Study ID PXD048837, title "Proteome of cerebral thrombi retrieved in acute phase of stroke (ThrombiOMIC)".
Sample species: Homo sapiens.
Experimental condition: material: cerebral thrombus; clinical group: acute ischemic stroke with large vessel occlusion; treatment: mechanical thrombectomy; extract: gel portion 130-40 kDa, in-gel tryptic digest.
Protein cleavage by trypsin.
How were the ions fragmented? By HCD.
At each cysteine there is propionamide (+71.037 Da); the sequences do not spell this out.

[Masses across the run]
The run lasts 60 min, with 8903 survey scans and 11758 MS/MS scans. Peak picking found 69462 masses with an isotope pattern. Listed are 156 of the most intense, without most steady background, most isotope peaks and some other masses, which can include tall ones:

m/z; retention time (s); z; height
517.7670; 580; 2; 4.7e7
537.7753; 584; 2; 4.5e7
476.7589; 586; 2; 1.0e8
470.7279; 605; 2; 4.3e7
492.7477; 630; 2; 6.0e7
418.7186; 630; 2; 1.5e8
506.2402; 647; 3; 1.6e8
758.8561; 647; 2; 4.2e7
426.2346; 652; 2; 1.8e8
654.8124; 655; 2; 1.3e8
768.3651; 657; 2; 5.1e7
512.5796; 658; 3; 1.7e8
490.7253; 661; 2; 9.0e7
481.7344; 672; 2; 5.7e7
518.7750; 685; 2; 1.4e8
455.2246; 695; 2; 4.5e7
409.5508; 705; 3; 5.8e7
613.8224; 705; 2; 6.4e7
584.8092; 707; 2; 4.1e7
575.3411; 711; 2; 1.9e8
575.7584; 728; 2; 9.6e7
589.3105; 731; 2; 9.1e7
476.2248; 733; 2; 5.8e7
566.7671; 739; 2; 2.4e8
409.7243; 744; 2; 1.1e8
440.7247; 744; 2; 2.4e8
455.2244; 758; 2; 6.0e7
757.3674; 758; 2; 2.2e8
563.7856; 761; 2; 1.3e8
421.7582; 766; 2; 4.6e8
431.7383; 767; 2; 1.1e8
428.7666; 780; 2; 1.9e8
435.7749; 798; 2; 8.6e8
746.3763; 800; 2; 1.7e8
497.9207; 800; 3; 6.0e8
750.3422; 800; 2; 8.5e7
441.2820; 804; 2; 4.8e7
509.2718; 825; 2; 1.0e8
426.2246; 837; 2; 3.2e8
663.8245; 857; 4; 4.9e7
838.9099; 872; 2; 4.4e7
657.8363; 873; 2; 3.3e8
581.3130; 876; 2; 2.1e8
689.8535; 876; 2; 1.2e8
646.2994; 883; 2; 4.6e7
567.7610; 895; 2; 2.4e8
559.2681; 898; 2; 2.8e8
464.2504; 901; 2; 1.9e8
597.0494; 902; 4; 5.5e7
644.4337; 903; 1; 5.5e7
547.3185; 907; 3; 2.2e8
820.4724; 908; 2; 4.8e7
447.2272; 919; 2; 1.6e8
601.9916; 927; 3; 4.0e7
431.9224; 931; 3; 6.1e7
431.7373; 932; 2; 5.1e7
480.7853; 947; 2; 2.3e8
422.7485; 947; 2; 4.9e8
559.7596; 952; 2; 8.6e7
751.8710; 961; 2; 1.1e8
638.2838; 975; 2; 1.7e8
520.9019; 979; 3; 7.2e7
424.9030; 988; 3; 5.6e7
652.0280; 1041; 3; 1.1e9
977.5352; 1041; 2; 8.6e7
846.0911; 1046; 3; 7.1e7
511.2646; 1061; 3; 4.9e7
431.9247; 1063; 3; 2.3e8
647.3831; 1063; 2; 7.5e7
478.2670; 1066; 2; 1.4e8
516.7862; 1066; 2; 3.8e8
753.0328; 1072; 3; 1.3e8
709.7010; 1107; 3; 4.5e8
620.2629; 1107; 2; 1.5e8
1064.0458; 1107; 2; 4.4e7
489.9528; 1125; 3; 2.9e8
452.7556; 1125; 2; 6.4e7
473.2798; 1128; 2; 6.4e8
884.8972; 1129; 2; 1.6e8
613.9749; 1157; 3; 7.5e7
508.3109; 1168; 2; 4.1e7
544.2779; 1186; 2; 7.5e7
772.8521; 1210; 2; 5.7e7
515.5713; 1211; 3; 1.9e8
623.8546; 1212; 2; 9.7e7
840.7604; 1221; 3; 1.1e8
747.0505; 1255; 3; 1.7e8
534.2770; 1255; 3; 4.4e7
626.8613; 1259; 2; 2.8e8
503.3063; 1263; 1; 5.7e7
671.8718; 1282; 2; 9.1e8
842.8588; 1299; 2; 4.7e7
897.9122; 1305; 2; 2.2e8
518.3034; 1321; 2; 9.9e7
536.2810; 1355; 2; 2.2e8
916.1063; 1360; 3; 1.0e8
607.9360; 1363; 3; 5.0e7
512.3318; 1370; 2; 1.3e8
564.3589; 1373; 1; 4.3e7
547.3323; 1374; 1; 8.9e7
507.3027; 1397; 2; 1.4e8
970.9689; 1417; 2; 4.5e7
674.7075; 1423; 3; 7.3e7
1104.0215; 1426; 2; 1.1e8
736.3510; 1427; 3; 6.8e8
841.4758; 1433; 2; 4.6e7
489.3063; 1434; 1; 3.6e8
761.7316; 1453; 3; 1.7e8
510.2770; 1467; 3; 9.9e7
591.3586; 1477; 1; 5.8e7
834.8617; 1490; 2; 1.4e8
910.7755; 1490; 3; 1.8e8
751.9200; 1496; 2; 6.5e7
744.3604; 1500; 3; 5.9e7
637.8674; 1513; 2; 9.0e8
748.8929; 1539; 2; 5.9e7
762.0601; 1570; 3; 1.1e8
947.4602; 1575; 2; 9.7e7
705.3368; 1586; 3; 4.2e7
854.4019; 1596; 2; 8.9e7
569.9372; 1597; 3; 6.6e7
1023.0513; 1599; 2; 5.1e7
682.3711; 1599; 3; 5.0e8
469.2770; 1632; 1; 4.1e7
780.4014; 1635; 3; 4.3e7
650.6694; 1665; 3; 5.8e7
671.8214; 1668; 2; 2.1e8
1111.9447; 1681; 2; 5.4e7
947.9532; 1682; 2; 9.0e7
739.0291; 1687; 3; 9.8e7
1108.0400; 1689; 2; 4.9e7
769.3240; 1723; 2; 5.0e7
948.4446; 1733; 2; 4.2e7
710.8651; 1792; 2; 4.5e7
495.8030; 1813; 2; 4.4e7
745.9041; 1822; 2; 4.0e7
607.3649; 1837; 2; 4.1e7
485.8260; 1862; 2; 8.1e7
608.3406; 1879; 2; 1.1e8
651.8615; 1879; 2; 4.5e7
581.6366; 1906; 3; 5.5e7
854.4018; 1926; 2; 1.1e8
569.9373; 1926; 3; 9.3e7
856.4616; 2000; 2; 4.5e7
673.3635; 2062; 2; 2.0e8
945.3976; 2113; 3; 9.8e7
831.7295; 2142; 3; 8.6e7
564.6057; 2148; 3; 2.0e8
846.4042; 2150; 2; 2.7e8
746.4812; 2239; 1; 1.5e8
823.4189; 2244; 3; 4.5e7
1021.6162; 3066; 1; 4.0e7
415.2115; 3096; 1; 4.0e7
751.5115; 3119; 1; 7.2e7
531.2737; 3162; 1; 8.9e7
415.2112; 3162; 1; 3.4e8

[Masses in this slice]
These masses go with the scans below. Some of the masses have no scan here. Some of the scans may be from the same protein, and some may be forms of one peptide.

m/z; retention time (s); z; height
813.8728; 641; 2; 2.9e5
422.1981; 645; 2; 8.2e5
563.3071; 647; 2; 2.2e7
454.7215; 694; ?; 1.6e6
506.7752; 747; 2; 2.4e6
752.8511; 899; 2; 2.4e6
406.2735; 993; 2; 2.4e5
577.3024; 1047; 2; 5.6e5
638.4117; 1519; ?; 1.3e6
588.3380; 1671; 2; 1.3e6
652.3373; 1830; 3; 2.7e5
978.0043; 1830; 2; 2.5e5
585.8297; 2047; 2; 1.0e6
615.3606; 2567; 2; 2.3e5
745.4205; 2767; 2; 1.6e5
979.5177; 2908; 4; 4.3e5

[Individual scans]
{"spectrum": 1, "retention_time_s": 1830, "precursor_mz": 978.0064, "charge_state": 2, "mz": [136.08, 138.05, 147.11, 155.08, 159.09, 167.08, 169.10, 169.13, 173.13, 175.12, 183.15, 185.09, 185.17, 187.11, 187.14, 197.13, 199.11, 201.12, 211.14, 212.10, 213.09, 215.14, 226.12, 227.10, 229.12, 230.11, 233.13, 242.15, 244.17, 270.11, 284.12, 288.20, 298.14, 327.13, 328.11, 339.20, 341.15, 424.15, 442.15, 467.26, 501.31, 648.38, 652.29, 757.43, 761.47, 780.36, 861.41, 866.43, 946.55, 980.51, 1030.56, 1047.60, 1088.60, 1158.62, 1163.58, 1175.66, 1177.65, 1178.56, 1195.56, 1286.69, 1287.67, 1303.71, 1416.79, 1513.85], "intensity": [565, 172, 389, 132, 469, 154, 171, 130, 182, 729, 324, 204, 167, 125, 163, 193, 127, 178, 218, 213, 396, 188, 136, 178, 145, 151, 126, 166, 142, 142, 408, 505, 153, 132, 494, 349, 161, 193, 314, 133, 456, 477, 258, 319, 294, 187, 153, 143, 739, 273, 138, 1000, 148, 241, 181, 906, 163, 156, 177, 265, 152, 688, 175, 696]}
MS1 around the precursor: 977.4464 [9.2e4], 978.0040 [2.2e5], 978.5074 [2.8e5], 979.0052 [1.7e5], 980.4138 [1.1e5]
Peak annotations:
m/z 175.12: y1 +R
m/z 501.31: y5
m/z 648.38: y6 +F
m/z 761.47: y7 +L
m/z 946.55: y9 +GQ
m/z 1047.60: y10 +T
m/z 1175.66: y11 +Q
m/z 1303.71: y12 +Q
m/z 1416.79: y13 +L
m/z 1513.85: y14 +P
m/z 757.43: y14(2+)
m/z 212.10: b3 +GGP
m/z 327.13: b4 +D
m/z 442.15: b5 +D
m/z 652.29: b7 +PL
m/z 780.36: b8 +Q
m/z 1030.56: y10-NH3
m/z 1158.62: y11-NH3
m/z 1286.69: y12-NH3
m/z 424.15: b5-H2O
m/z 155.08: int(GP)
m/z 183.15: int(PL-CO)
m/z 185.09: int(PD-CO)
m/z 211.14: int(PL)
m/z 213.09: int(PD)
m/z 230.11: int(QT)
m/z 242.15: int(LQ)
m/z 270.11: int(GPD)
m/z 328.11: int(PDD)
m/z 339.20: int(PLQ)
m/z 467.26: int(PLQQ)
Interpretation: GGPDDPLQQTGQLFGGLVR
Match probability: 99%

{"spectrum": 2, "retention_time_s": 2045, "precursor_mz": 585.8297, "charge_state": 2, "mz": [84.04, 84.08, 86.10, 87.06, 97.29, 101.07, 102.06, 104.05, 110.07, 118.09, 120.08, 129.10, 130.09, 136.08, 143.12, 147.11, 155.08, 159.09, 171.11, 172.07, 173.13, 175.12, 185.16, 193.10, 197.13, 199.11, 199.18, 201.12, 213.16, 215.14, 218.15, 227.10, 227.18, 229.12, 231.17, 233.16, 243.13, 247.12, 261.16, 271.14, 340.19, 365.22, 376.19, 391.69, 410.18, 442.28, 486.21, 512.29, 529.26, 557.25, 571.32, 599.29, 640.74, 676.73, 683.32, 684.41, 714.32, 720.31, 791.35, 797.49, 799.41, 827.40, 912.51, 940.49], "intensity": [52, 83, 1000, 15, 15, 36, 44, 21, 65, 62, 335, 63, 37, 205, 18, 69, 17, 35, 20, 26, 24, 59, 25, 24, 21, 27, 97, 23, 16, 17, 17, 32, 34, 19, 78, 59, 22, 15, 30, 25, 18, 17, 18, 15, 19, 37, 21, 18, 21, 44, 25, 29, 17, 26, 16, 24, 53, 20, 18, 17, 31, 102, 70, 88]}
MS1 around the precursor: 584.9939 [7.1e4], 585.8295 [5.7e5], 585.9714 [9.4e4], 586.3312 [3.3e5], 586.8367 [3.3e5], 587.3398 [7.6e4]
Peak annotations:
m/z 118.09: y1 +V
m/z 231.17: y2 +L
m/z 486.21: b5
m/z 599.29: b6 +L
m/z 714.32: b7 +D
m/z 827.40: b8 +L
m/z 940.49: b9 +L
m/z 213.16: y2-H2O
m/z 799.41: a8
m/z 199.18: int(LL-CO)
m/z 201.12: int(LD-CO)
m/z 227.18: int(LL)
m/z 229.12: int(LD)
m/z 86.10: Imm-L/I
m/z 110.07: Imm-H
m/z 120.08: Imm-F
Interpretation: GSGFHLDLLLV
Match probability: 80%

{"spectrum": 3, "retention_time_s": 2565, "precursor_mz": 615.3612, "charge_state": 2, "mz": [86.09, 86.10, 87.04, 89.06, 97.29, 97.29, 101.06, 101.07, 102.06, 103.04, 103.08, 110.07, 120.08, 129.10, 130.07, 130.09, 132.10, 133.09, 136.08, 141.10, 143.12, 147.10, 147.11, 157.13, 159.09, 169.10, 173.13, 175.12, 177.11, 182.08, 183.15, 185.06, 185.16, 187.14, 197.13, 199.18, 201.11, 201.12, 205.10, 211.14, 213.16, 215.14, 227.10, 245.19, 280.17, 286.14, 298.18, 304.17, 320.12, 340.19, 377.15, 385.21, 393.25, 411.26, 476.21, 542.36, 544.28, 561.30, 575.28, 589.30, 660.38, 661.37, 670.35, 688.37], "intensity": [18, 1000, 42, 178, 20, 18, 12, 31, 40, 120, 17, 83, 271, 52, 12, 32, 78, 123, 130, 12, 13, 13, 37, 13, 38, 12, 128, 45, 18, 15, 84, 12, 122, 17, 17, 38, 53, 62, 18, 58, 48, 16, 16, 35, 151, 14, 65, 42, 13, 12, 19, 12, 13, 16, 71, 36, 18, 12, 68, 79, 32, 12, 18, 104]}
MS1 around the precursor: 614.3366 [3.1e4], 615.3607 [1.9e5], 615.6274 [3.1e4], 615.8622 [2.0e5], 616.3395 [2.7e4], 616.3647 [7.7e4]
Peak annotations:
m/z 132.10: y1 +L
m/z 245.19: y2 +I
m/z 542.36: y5 +PIS
m/z 213.16: b2 +VI
m/z 385.21: b4 +GD
m/z 589.30: b6 +FG
m/z 688.37: b7 +V
m/z 670.35: b7-H2O
m/z 185.16: a2
m/z 561.30: a6
m/z 173.13: int(IS-CO)
m/z 183.15: int(PI-CO)
m/z 197.13: int(VP)
m/z 201.12: int(IS)
m/z 205.10: int(FG)
m/z 211.14: int(PI)
m/z 280.17: int(PIS-H2O)
m/z 286.14: int(IGD)
m/z 298.18: int(PIS)
m/z 304.17: int(FGV)
m/z 320.12: int(GDF)
m/z 377.15: int(GDFG)
m/z 411.26: int(PISI)
m/z 86.10: Imm-L/I
m/z 120.08: Imm-F
Interpretation: VIGDFGVPISIL
Match probability: 75%

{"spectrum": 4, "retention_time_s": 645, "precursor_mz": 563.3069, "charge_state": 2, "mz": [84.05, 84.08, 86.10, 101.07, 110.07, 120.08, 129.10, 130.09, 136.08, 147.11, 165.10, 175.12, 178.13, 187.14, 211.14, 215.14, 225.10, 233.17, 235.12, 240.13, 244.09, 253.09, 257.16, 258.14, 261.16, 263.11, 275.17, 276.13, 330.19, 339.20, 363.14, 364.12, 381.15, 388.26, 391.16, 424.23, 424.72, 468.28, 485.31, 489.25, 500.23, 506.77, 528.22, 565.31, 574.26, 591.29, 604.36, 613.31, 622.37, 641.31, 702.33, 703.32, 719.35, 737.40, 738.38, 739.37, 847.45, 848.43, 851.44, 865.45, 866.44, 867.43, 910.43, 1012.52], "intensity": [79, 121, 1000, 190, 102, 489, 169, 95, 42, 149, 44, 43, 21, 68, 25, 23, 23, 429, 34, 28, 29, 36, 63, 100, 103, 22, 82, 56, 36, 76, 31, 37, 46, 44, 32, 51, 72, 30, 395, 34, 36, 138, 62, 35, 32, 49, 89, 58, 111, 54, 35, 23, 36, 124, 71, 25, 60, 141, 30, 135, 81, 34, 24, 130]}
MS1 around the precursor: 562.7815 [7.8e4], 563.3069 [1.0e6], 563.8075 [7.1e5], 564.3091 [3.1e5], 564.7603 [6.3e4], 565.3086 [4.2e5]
Peak annotations:
m/z 147.11: y1 +K
m/z 275.17: y2 +Q
m/z 388.26: y3 +L
m/z 485.31: y4 +P
m/z 622.37: y5 +H
m/z 737.40: y6 +D
m/z 865.45: y7 +Q
m/z 1012.52: y8 +F
m/z 506.77: y8(2+)
m/z 261.16: b2 +IF
m/z 641.31: b5 +QDH
m/z 851.44: b7 +PL
m/z 129.10: y1-H2O
m/z 130.09: y1-NH3
m/z 257.16: y2-H2O
m/z 258.14: y2-NH3
m/z 468.28: y4-NH3
m/z 847.45: y7-H2O
m/z 848.43: y7-NH3
m/z 424.23: y7-H2O(2+)
m/z 424.72: y7-NH3(2+)
m/z 233.17: a2
m/z 613.31: a5
m/z 211.14: int(PL)
m/z 225.10: int(DH-CO)
m/z 235.12: int(HP)
m/z 244.09: int(QD)
m/z 253.09: int(DH)
m/z 276.13: int(FQ)
m/z 339.20: int(PLQ)
m/z 381.15: int(QDH)
m/z 391.16: int(FQD)
m/z 528.22: int(FQDH)
m/z 84.05: Imm-Q-NH3
m/z 84.08: Imm-K-NH3
m/z 86.10: Imm-L/I
m/z 101.07: Imm-Q
m/z 110.07: Imm-H
m/z 120.08: Imm-F
Interpretation: IFQDHPLQK
Match probability: 99%

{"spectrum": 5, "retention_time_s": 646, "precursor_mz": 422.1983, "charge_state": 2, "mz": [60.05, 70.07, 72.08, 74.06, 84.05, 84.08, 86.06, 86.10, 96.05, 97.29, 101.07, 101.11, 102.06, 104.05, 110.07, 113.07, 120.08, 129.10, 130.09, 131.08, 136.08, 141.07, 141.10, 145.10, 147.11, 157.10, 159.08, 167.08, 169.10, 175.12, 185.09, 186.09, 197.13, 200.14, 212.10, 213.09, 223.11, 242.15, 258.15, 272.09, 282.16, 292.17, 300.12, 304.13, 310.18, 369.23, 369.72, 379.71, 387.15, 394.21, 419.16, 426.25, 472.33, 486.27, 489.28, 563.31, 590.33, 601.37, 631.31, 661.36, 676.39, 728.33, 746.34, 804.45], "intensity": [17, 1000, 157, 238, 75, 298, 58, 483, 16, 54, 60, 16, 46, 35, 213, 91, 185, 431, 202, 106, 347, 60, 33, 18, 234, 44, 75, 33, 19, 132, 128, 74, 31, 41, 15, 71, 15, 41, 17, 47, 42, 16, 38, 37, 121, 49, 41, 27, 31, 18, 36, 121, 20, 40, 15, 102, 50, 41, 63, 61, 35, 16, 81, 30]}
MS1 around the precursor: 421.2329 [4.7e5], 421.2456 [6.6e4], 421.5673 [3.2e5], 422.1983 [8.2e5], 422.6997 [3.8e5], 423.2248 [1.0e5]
Peak annotations:
m/z 147.11: y1 +K
m/z 310.18: y2 +Y
m/z 631.31: y5 +SSF
m/z 746.34: y6 +D
m/z 213.09: b2 +PD
m/z 300.12: b3 +S
m/z 387.15: b4 +S
m/z 129.10: y1-H2O
m/z 130.09: y1-NH3
m/z 292.17: y2-H2O
m/z 728.33: y6-H2O
m/z 185.09: a2
m/z 60.05: Imm-S
m/z 70.07: Imm-P
m/z 84.08: Imm-K-NH3
m/z 101.11: Imm-K
m/z 120.08: Imm-F
m/z 136.08: Imm-Y
Interpretation: PDSSFYK
Match probability: 99%

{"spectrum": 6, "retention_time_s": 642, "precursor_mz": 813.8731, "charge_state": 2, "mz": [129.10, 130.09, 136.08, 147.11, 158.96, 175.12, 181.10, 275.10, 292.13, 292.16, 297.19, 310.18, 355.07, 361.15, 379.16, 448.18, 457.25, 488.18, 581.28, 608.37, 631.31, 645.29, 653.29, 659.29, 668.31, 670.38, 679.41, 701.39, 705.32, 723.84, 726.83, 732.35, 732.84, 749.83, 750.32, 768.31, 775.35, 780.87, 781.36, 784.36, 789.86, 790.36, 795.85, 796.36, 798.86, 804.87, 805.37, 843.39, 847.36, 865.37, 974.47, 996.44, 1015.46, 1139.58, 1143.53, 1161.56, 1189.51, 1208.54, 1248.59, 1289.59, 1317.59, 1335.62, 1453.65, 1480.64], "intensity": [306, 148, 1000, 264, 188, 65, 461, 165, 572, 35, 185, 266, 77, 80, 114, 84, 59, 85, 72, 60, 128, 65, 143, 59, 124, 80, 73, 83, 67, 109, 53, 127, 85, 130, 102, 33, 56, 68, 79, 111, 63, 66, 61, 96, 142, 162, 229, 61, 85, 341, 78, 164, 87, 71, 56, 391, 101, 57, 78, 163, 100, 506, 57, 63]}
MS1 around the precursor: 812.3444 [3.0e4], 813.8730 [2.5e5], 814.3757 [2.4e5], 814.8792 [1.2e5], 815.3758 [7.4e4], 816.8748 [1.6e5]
Relative to scan 5, the neutral mass is about 783.35 Da heavier. The peaks in common include scan 5's y1, y2 and y5. Moved by the same mass: scan 5's b2 to 996.44 (b9 here).
Peak annotations:
m/z 147.11: y1 +K
m/z 310.18: y2 +Y
m/z 457.25: y3 +F
m/z 631.31: y5 +SS
m/z 865.37: y7 +PD[+21.9819]
m/z 1161.56: y10 +PAK
m/z 581.28: y10(2+)
m/z 1248.59: y11 +S
m/z 1335.62: y12 +S
m/z 668.31: y12(2+)
m/z 732.35: y13(2+) +Q
m/z 292.13: b2 +YQ
m/z 379.16: b3 +S
m/z 996.44: b9
m/z 659.29: b12(2+) +SSF
m/z 1480.64: b13 +Y
m/z 129.10: y1-H2O
m/z 130.09: y1-NH3
m/z 847.36: y7-H2O
m/z 723.84: y13-NH3(2+)
m/z 275.10: b2-NH3
m/z 361.15: b3-H2O
m/z 448.18: b4-H2O
m/z 804.87: precursor-H2O(2+)
m/z 805.37: precursor-NH3(2+)
m/z 297.19: int(PAK)
m/z 136.08: Imm-Y
Interpretation: YQSSPAKPDSSFYK + a sodium ion in place of a proton (+21.982 Da) (site open)
Match probability: 90%

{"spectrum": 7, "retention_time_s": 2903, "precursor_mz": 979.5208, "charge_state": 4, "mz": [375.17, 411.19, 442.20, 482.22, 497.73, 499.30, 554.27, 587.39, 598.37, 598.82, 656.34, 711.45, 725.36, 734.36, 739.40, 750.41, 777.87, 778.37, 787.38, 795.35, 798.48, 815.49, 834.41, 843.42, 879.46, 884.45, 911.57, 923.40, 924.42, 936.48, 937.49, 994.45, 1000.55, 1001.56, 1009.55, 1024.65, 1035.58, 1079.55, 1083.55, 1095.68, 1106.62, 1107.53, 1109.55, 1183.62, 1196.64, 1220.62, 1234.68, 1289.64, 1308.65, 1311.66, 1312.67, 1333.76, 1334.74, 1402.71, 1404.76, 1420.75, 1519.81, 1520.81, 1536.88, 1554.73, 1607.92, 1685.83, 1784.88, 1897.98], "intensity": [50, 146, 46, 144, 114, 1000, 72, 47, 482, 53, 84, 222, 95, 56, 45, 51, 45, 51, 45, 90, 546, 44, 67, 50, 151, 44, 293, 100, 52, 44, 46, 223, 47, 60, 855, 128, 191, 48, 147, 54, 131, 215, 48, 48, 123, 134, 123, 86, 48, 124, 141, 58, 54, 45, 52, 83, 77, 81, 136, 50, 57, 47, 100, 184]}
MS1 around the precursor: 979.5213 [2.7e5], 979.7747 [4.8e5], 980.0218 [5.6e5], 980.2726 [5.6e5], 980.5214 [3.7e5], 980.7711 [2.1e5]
Peak annotations:
m/z 499.30: y4
m/z 598.37: y5 +V
m/z 711.45: y6 +L
m/z 798.48: y7 +S
m/z 911.57: y8 +L
m/z 1024.65: y9 +L
m/z 1095.68: y10 +A
m/z 1536.88: y14
m/z 1607.92: y15 +A
m/z 1009.55: y19(2+)
m/z 750.41: b7
m/z 879.46: b8 +E
m/z 936.48: b9 +G
m/z 1083.55: b10 +F
m/z 1196.64: b11 +L
m/z 598.82: b11(2+)
m/z 1311.66: b12 +D
m/z 656.34: b12(2+)
m/z 1685.83: b15 +CSL
m/z 843.42: b15(2+)
m/z 1784.88: b16 +V
m/z 1897.98: b17 +L
m/z 1000.55: y19-H2O(2+)
m/z 1106.62: y21-H2O(2+)
m/z 734.36: b13-H2O(2+)
m/z 1554.73: b14-H2O
m/z 777.87: b14-H2O(2+)
m/z 834.41: b15-H2O(2+)
m/z 375.17: int(CSL)
m/z 411.19: int(PPTD)
m/z 442.20: int(PSEQ)
m/z 778.37: b14-H2O(2+) iso1
m/z 937.49: b9 iso1
m/z 1312.67: b12 iso1
Interpretation: GELLHSLEGFLDCSLVLPPTDAPSEQALLSLVPVQR
Match probability: 99%

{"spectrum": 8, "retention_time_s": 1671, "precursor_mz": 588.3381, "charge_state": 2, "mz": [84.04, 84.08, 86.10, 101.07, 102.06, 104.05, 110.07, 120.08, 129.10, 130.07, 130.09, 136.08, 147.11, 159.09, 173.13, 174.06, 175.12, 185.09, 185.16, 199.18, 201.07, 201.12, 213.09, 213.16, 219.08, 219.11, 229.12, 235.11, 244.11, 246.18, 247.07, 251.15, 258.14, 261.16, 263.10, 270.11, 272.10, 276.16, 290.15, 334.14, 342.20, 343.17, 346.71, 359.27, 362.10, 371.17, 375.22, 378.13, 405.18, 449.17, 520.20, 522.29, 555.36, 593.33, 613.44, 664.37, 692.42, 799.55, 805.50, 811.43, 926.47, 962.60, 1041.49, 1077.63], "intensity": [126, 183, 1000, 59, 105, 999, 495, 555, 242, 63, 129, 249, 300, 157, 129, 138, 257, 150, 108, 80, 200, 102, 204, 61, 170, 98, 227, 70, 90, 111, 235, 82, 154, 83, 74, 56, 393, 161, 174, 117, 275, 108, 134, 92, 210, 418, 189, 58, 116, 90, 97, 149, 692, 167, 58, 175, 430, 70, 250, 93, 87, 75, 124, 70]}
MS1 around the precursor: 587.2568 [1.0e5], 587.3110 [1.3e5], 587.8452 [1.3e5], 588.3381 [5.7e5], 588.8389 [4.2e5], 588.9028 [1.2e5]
Peak annotations:
m/z 175.12: y1 +R
m/z 555.36: y5
m/z 692.42: y6 +H
m/z 346.71: y6(2+)
m/z 805.50: y7 +I
m/z 272.10: b2 +[+27.9949]-GW
m/z 371.17: b3 +V
m/z 244.11: a2
m/z 343.17: a3
m/z 86.10: Imm-L/I
m/z 110.07: Imm-H
m/z 159.09: Imm-W
Interpretation: [+27.9949]-GWVIHPLGLR
Match probability: 85%

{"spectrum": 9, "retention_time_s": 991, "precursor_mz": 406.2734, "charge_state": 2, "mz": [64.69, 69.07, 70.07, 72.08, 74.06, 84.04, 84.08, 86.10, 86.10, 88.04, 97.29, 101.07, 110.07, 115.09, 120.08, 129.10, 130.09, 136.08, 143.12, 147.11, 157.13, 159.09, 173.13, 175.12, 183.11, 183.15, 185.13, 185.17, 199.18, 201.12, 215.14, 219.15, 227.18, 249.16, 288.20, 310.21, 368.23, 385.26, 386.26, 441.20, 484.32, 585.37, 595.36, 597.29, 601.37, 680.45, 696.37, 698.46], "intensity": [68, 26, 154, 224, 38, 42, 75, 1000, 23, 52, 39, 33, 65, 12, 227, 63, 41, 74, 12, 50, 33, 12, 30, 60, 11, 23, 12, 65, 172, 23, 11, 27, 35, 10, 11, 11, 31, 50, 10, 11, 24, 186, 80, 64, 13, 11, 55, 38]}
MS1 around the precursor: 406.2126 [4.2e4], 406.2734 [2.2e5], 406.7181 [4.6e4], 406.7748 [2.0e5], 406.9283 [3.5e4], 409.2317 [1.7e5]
Peak annotations:
m/z 175.12: y1 +R
m/z 288.20: y2 +L
m/z 385.26: y3 +P
m/z 484.32: y4 +V
m/z 585.37: y5 +T
m/z 698.46: y6 +L
m/z 227.18: b2 +IL
m/z 368.23: y3-NH3
m/z 680.45: y6-H2O
m/z 310.21: b3-H2O
m/z 199.18: a2
m/z 173.13: int(TV-CO)
m/z 183.11: int(TV-H2O)
m/z 201.12: int(TV)
m/z 215.14: int(LT)
m/z 70.07: Imm-P
m/z 72.08: Imm-V
m/z 74.06: Imm-T
m/z 86.10: Imm-L/I
Interpretation: ILTVPLR
Match probability: 99%

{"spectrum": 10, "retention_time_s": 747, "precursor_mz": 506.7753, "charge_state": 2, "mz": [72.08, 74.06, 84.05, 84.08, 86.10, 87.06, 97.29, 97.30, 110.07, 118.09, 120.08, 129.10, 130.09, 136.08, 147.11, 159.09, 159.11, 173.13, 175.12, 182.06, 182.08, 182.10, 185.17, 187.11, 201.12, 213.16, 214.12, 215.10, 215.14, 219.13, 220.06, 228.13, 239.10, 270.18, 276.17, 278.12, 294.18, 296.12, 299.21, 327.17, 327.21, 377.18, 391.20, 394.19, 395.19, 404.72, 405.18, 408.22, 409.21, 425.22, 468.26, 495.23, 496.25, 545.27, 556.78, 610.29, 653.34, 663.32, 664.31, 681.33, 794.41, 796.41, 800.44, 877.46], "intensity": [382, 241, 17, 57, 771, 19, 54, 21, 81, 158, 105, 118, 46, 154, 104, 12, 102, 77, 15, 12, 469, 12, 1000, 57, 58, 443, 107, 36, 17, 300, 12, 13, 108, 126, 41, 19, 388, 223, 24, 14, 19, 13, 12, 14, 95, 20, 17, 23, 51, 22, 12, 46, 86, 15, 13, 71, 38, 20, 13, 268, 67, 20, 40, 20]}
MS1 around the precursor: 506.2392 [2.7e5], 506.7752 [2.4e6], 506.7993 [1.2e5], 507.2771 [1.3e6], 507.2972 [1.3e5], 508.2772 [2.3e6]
Peak annotations:
m/z 118.09: y1 +V
m/z 219.13: y2 +T
m/z 187.11: b2 +SV
m/z 425.22: b4 +TH
m/z 496.25: b5 +A
m/z 610.29: b6 +N
m/z 681.33: b7 +A
m/z 794.41: b8 +L
m/z 201.12: y2-H2O
m/z 404.72: y8-H2O(2+)
m/z 663.32: b7-H2O
m/z 664.31: b7-NH3
m/z 877.46: b9-H2O
m/z 159.11: a2
m/z 468.26: a5
m/z 653.34: a7
m/z 394.19: int(HANA)
m/z 72.08: Imm-V
m/z 74.06: Imm-T
m/z 86.10: Imm-L/I
m/z 87.06: Imm-N
m/z 110.07: Imm-H
Interpretation: SVTHANALTV
Match probability: 99%

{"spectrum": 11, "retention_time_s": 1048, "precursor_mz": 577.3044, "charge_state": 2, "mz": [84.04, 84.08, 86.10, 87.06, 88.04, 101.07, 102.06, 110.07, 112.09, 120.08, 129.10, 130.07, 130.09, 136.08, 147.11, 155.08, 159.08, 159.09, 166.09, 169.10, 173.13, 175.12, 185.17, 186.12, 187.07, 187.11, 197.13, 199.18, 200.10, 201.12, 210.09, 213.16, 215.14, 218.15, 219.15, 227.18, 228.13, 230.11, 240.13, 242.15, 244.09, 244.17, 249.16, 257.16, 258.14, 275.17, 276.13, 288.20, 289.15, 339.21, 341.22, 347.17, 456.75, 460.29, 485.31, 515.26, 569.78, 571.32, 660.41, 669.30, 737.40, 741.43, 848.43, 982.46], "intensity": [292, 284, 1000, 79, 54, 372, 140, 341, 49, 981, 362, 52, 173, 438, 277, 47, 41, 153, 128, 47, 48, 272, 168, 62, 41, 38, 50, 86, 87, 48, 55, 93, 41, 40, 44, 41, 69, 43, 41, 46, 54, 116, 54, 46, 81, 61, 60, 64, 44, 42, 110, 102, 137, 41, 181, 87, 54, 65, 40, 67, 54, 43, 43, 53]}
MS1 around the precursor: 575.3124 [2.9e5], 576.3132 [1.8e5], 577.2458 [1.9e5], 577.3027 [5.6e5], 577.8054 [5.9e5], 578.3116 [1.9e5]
Against scan 4, this peptide measures about 27.99 Da heavier. Recurring here: scan 4's y1, y2, y4 and y6. Moved by the same mass: scan 4's b2 to 289.15, b5 to 669.30.
Peak annotations:
m/z 147.11: y1 +K
m/z 275.17: y2 +Q
m/z 485.31: y4 +PL
m/z 737.40: y6 +DH
m/z 289.15: b2 +[+27.9949]-IF
m/z 669.30: b5 +QDH
m/z 129.10: y1-H2O
m/z 130.09: y1-NH3
m/z 257.16: y2-H2O
m/z 258.14: y2-NH3
m/z 848.43: y7-NH3
m/z 84.04: Imm-Q-NH3
m/z 84.08: Imm-K-NH3
m/z 86.10: Imm-L/I
m/z 88.04: Imm-D
m/z 101.07: Imm-Q
m/z 110.07: Imm-H
m/z 120.08: Imm-F
Interpretation: [+27.9949]-IFQDHPLQK
Match probability: 75%

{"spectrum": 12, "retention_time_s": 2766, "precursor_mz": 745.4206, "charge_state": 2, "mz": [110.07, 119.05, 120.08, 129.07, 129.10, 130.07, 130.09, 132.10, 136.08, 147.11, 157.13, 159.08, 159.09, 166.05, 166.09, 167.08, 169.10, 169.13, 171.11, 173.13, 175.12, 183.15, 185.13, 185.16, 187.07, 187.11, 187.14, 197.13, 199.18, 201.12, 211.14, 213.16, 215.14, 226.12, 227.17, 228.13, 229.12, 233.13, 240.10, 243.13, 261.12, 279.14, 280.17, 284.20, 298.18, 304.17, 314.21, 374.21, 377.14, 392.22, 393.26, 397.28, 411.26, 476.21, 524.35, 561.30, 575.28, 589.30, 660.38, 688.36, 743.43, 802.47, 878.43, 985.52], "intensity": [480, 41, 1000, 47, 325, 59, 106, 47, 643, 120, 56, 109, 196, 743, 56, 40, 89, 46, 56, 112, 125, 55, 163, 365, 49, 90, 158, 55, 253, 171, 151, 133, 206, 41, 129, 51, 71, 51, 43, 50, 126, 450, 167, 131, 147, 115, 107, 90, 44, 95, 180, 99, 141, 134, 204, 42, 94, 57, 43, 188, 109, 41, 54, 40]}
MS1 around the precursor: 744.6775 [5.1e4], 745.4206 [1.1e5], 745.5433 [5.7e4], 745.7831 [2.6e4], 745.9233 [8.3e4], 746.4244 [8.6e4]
Peak annotations:
m/z 166.05: y1 +M[+15.9949]
m/z 279.14: y2 +I
m/z 392.22: y3 +L
m/z 802.47: y7
m/z 213.16: b2 +VI
m/z 589.30: b6
m/z 688.36: b7 +V
m/z 215.14: y2-CH4SO
m/z 374.21: y3-H2O
m/z 185.16: a2
m/z 660.38: a7
m/z 280.17: int(PIS-H2O)
m/z 298.18: int(PIS)
m/z 304.17: int(FGV)
m/z 314.21: int(ISI)
m/z 377.14: int(GDFG)
m/z 411.26: int(PISI)
m/z 524.35: int(PISIL)
m/z 120.08: Imm-F
Interpretation: VIGDFGVPISILIM[+15.9949]
Match probability: 99%

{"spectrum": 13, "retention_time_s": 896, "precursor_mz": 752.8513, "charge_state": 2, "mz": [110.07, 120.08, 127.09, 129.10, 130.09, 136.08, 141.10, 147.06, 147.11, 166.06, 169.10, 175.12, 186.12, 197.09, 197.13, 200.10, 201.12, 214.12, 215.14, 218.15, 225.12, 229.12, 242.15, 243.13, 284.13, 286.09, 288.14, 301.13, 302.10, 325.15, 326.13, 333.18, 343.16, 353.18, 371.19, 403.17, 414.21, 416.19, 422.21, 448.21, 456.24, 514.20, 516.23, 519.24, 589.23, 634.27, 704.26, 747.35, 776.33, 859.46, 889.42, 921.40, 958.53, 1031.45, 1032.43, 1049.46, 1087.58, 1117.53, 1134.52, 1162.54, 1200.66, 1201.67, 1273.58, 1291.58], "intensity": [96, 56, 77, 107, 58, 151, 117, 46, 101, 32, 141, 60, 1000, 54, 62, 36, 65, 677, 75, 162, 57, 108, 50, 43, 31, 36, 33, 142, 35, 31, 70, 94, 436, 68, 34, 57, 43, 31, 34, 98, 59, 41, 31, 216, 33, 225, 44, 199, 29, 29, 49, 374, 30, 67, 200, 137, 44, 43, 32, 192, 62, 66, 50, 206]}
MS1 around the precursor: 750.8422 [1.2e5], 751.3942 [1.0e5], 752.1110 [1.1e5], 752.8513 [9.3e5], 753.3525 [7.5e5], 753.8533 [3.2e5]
Peak annotations:
m/z 147.11: y1 +K
m/z 218.15: y2 +A
m/z 333.18: y3 +D
m/z 448.21: y4 +D
m/z 519.24: y5 +A
m/z 634.27: y6 +D
m/z 747.35: y7 +L
m/z 921.40: y8 +C
m/z 1049.46: y9 +Q
m/z 1162.54: y10 +L
m/z 1291.58: y11 +E
m/z 214.12: b2 +NV
m/z 343.16: b3 +E
m/z 456.24: b4 +L
m/z 129.10: y1-H2O
m/z 130.09: y1-NH3
m/z 201.12: y2-NH3
m/z 1031.45: y9-H2O
m/z 1032.43: y9-NH3
m/z 516.23: y9-H2O(2+)
m/z 1273.58: y11-H2O
m/z 197.09: b2-NH3
m/z 325.15: b3-H2O
m/z 326.13: b3-NH3
m/z 186.12: a2
m/z 215.14: int(EL-CO)
m/z 225.12: int(EL-H2O)
m/z 229.12: int(VE)
m/z 242.15: int(LQ)
m/z 243.13: int(EL)
m/z 288.14: int(CL)
m/z 302.10: int(DAD)
m/z 353.18: int(ELQ-H2O)
m/z 371.19: int(ELQ)
m/z 403.17: int(CLD)
m/z 416.19: int(LQC)
Interpretation: NVELQCLDADDAK
Match probability: 99%

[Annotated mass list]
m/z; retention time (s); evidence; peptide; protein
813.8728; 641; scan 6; YQSSPAKPDSSFYK plus a sodium ion in place of a proton (+21.982 Da), site not determined; SLC4A1
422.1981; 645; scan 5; PDSSFYK; SLC4A1
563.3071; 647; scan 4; IFQDHPLQK; SLC4A1
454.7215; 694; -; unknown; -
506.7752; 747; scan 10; SVTHANALTV; SLC4A1 (or a close relative)
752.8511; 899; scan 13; NVELQCLDADDAK; SLC4A1
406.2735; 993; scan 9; ILTVPLR; SLC4A1 (or a close relative)
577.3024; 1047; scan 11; [+27.9949]-IFQDHPLQK (uncertain); SLC4A1, if the peptide is right
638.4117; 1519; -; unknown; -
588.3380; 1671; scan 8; [+27.9949]-GWVIHPLGLR; SLC4A1
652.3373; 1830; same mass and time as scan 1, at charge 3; GGPDDPLQQTGQLFGGLVR; SLC4A1
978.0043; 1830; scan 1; GGPDDPLQQTGQLFGGLVR; SLC4A1
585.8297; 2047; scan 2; GSGFHLDLLLV (uncertain); SLC4A1, if the peptide is right
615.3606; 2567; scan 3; VIGDFGVPISIL (uncertain); SLC4A1, if the peptide is right
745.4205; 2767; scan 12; VIGDFGVPISILIM[+15.9949]; SLC4A1
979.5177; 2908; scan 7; GELLHSLEGFLDCSLVLPPTDAPSEQALLSLVPVQR; SLC4A1

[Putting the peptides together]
- Scans 1, 4, 5, 6, 7, 8, 9, 10, 12 and 13: 10 peptides of Band 3 anion transport protein (SLC4A1, P02730). These scans cover residues 305-340, 347-360, 366-384, 543-551, 604-617, 647-656, 731-740, 864-870 and 880-892 of its 911 residues. 2 of the peptides could also come from a close relative. Scans 2, 3 and 11 may belong here too.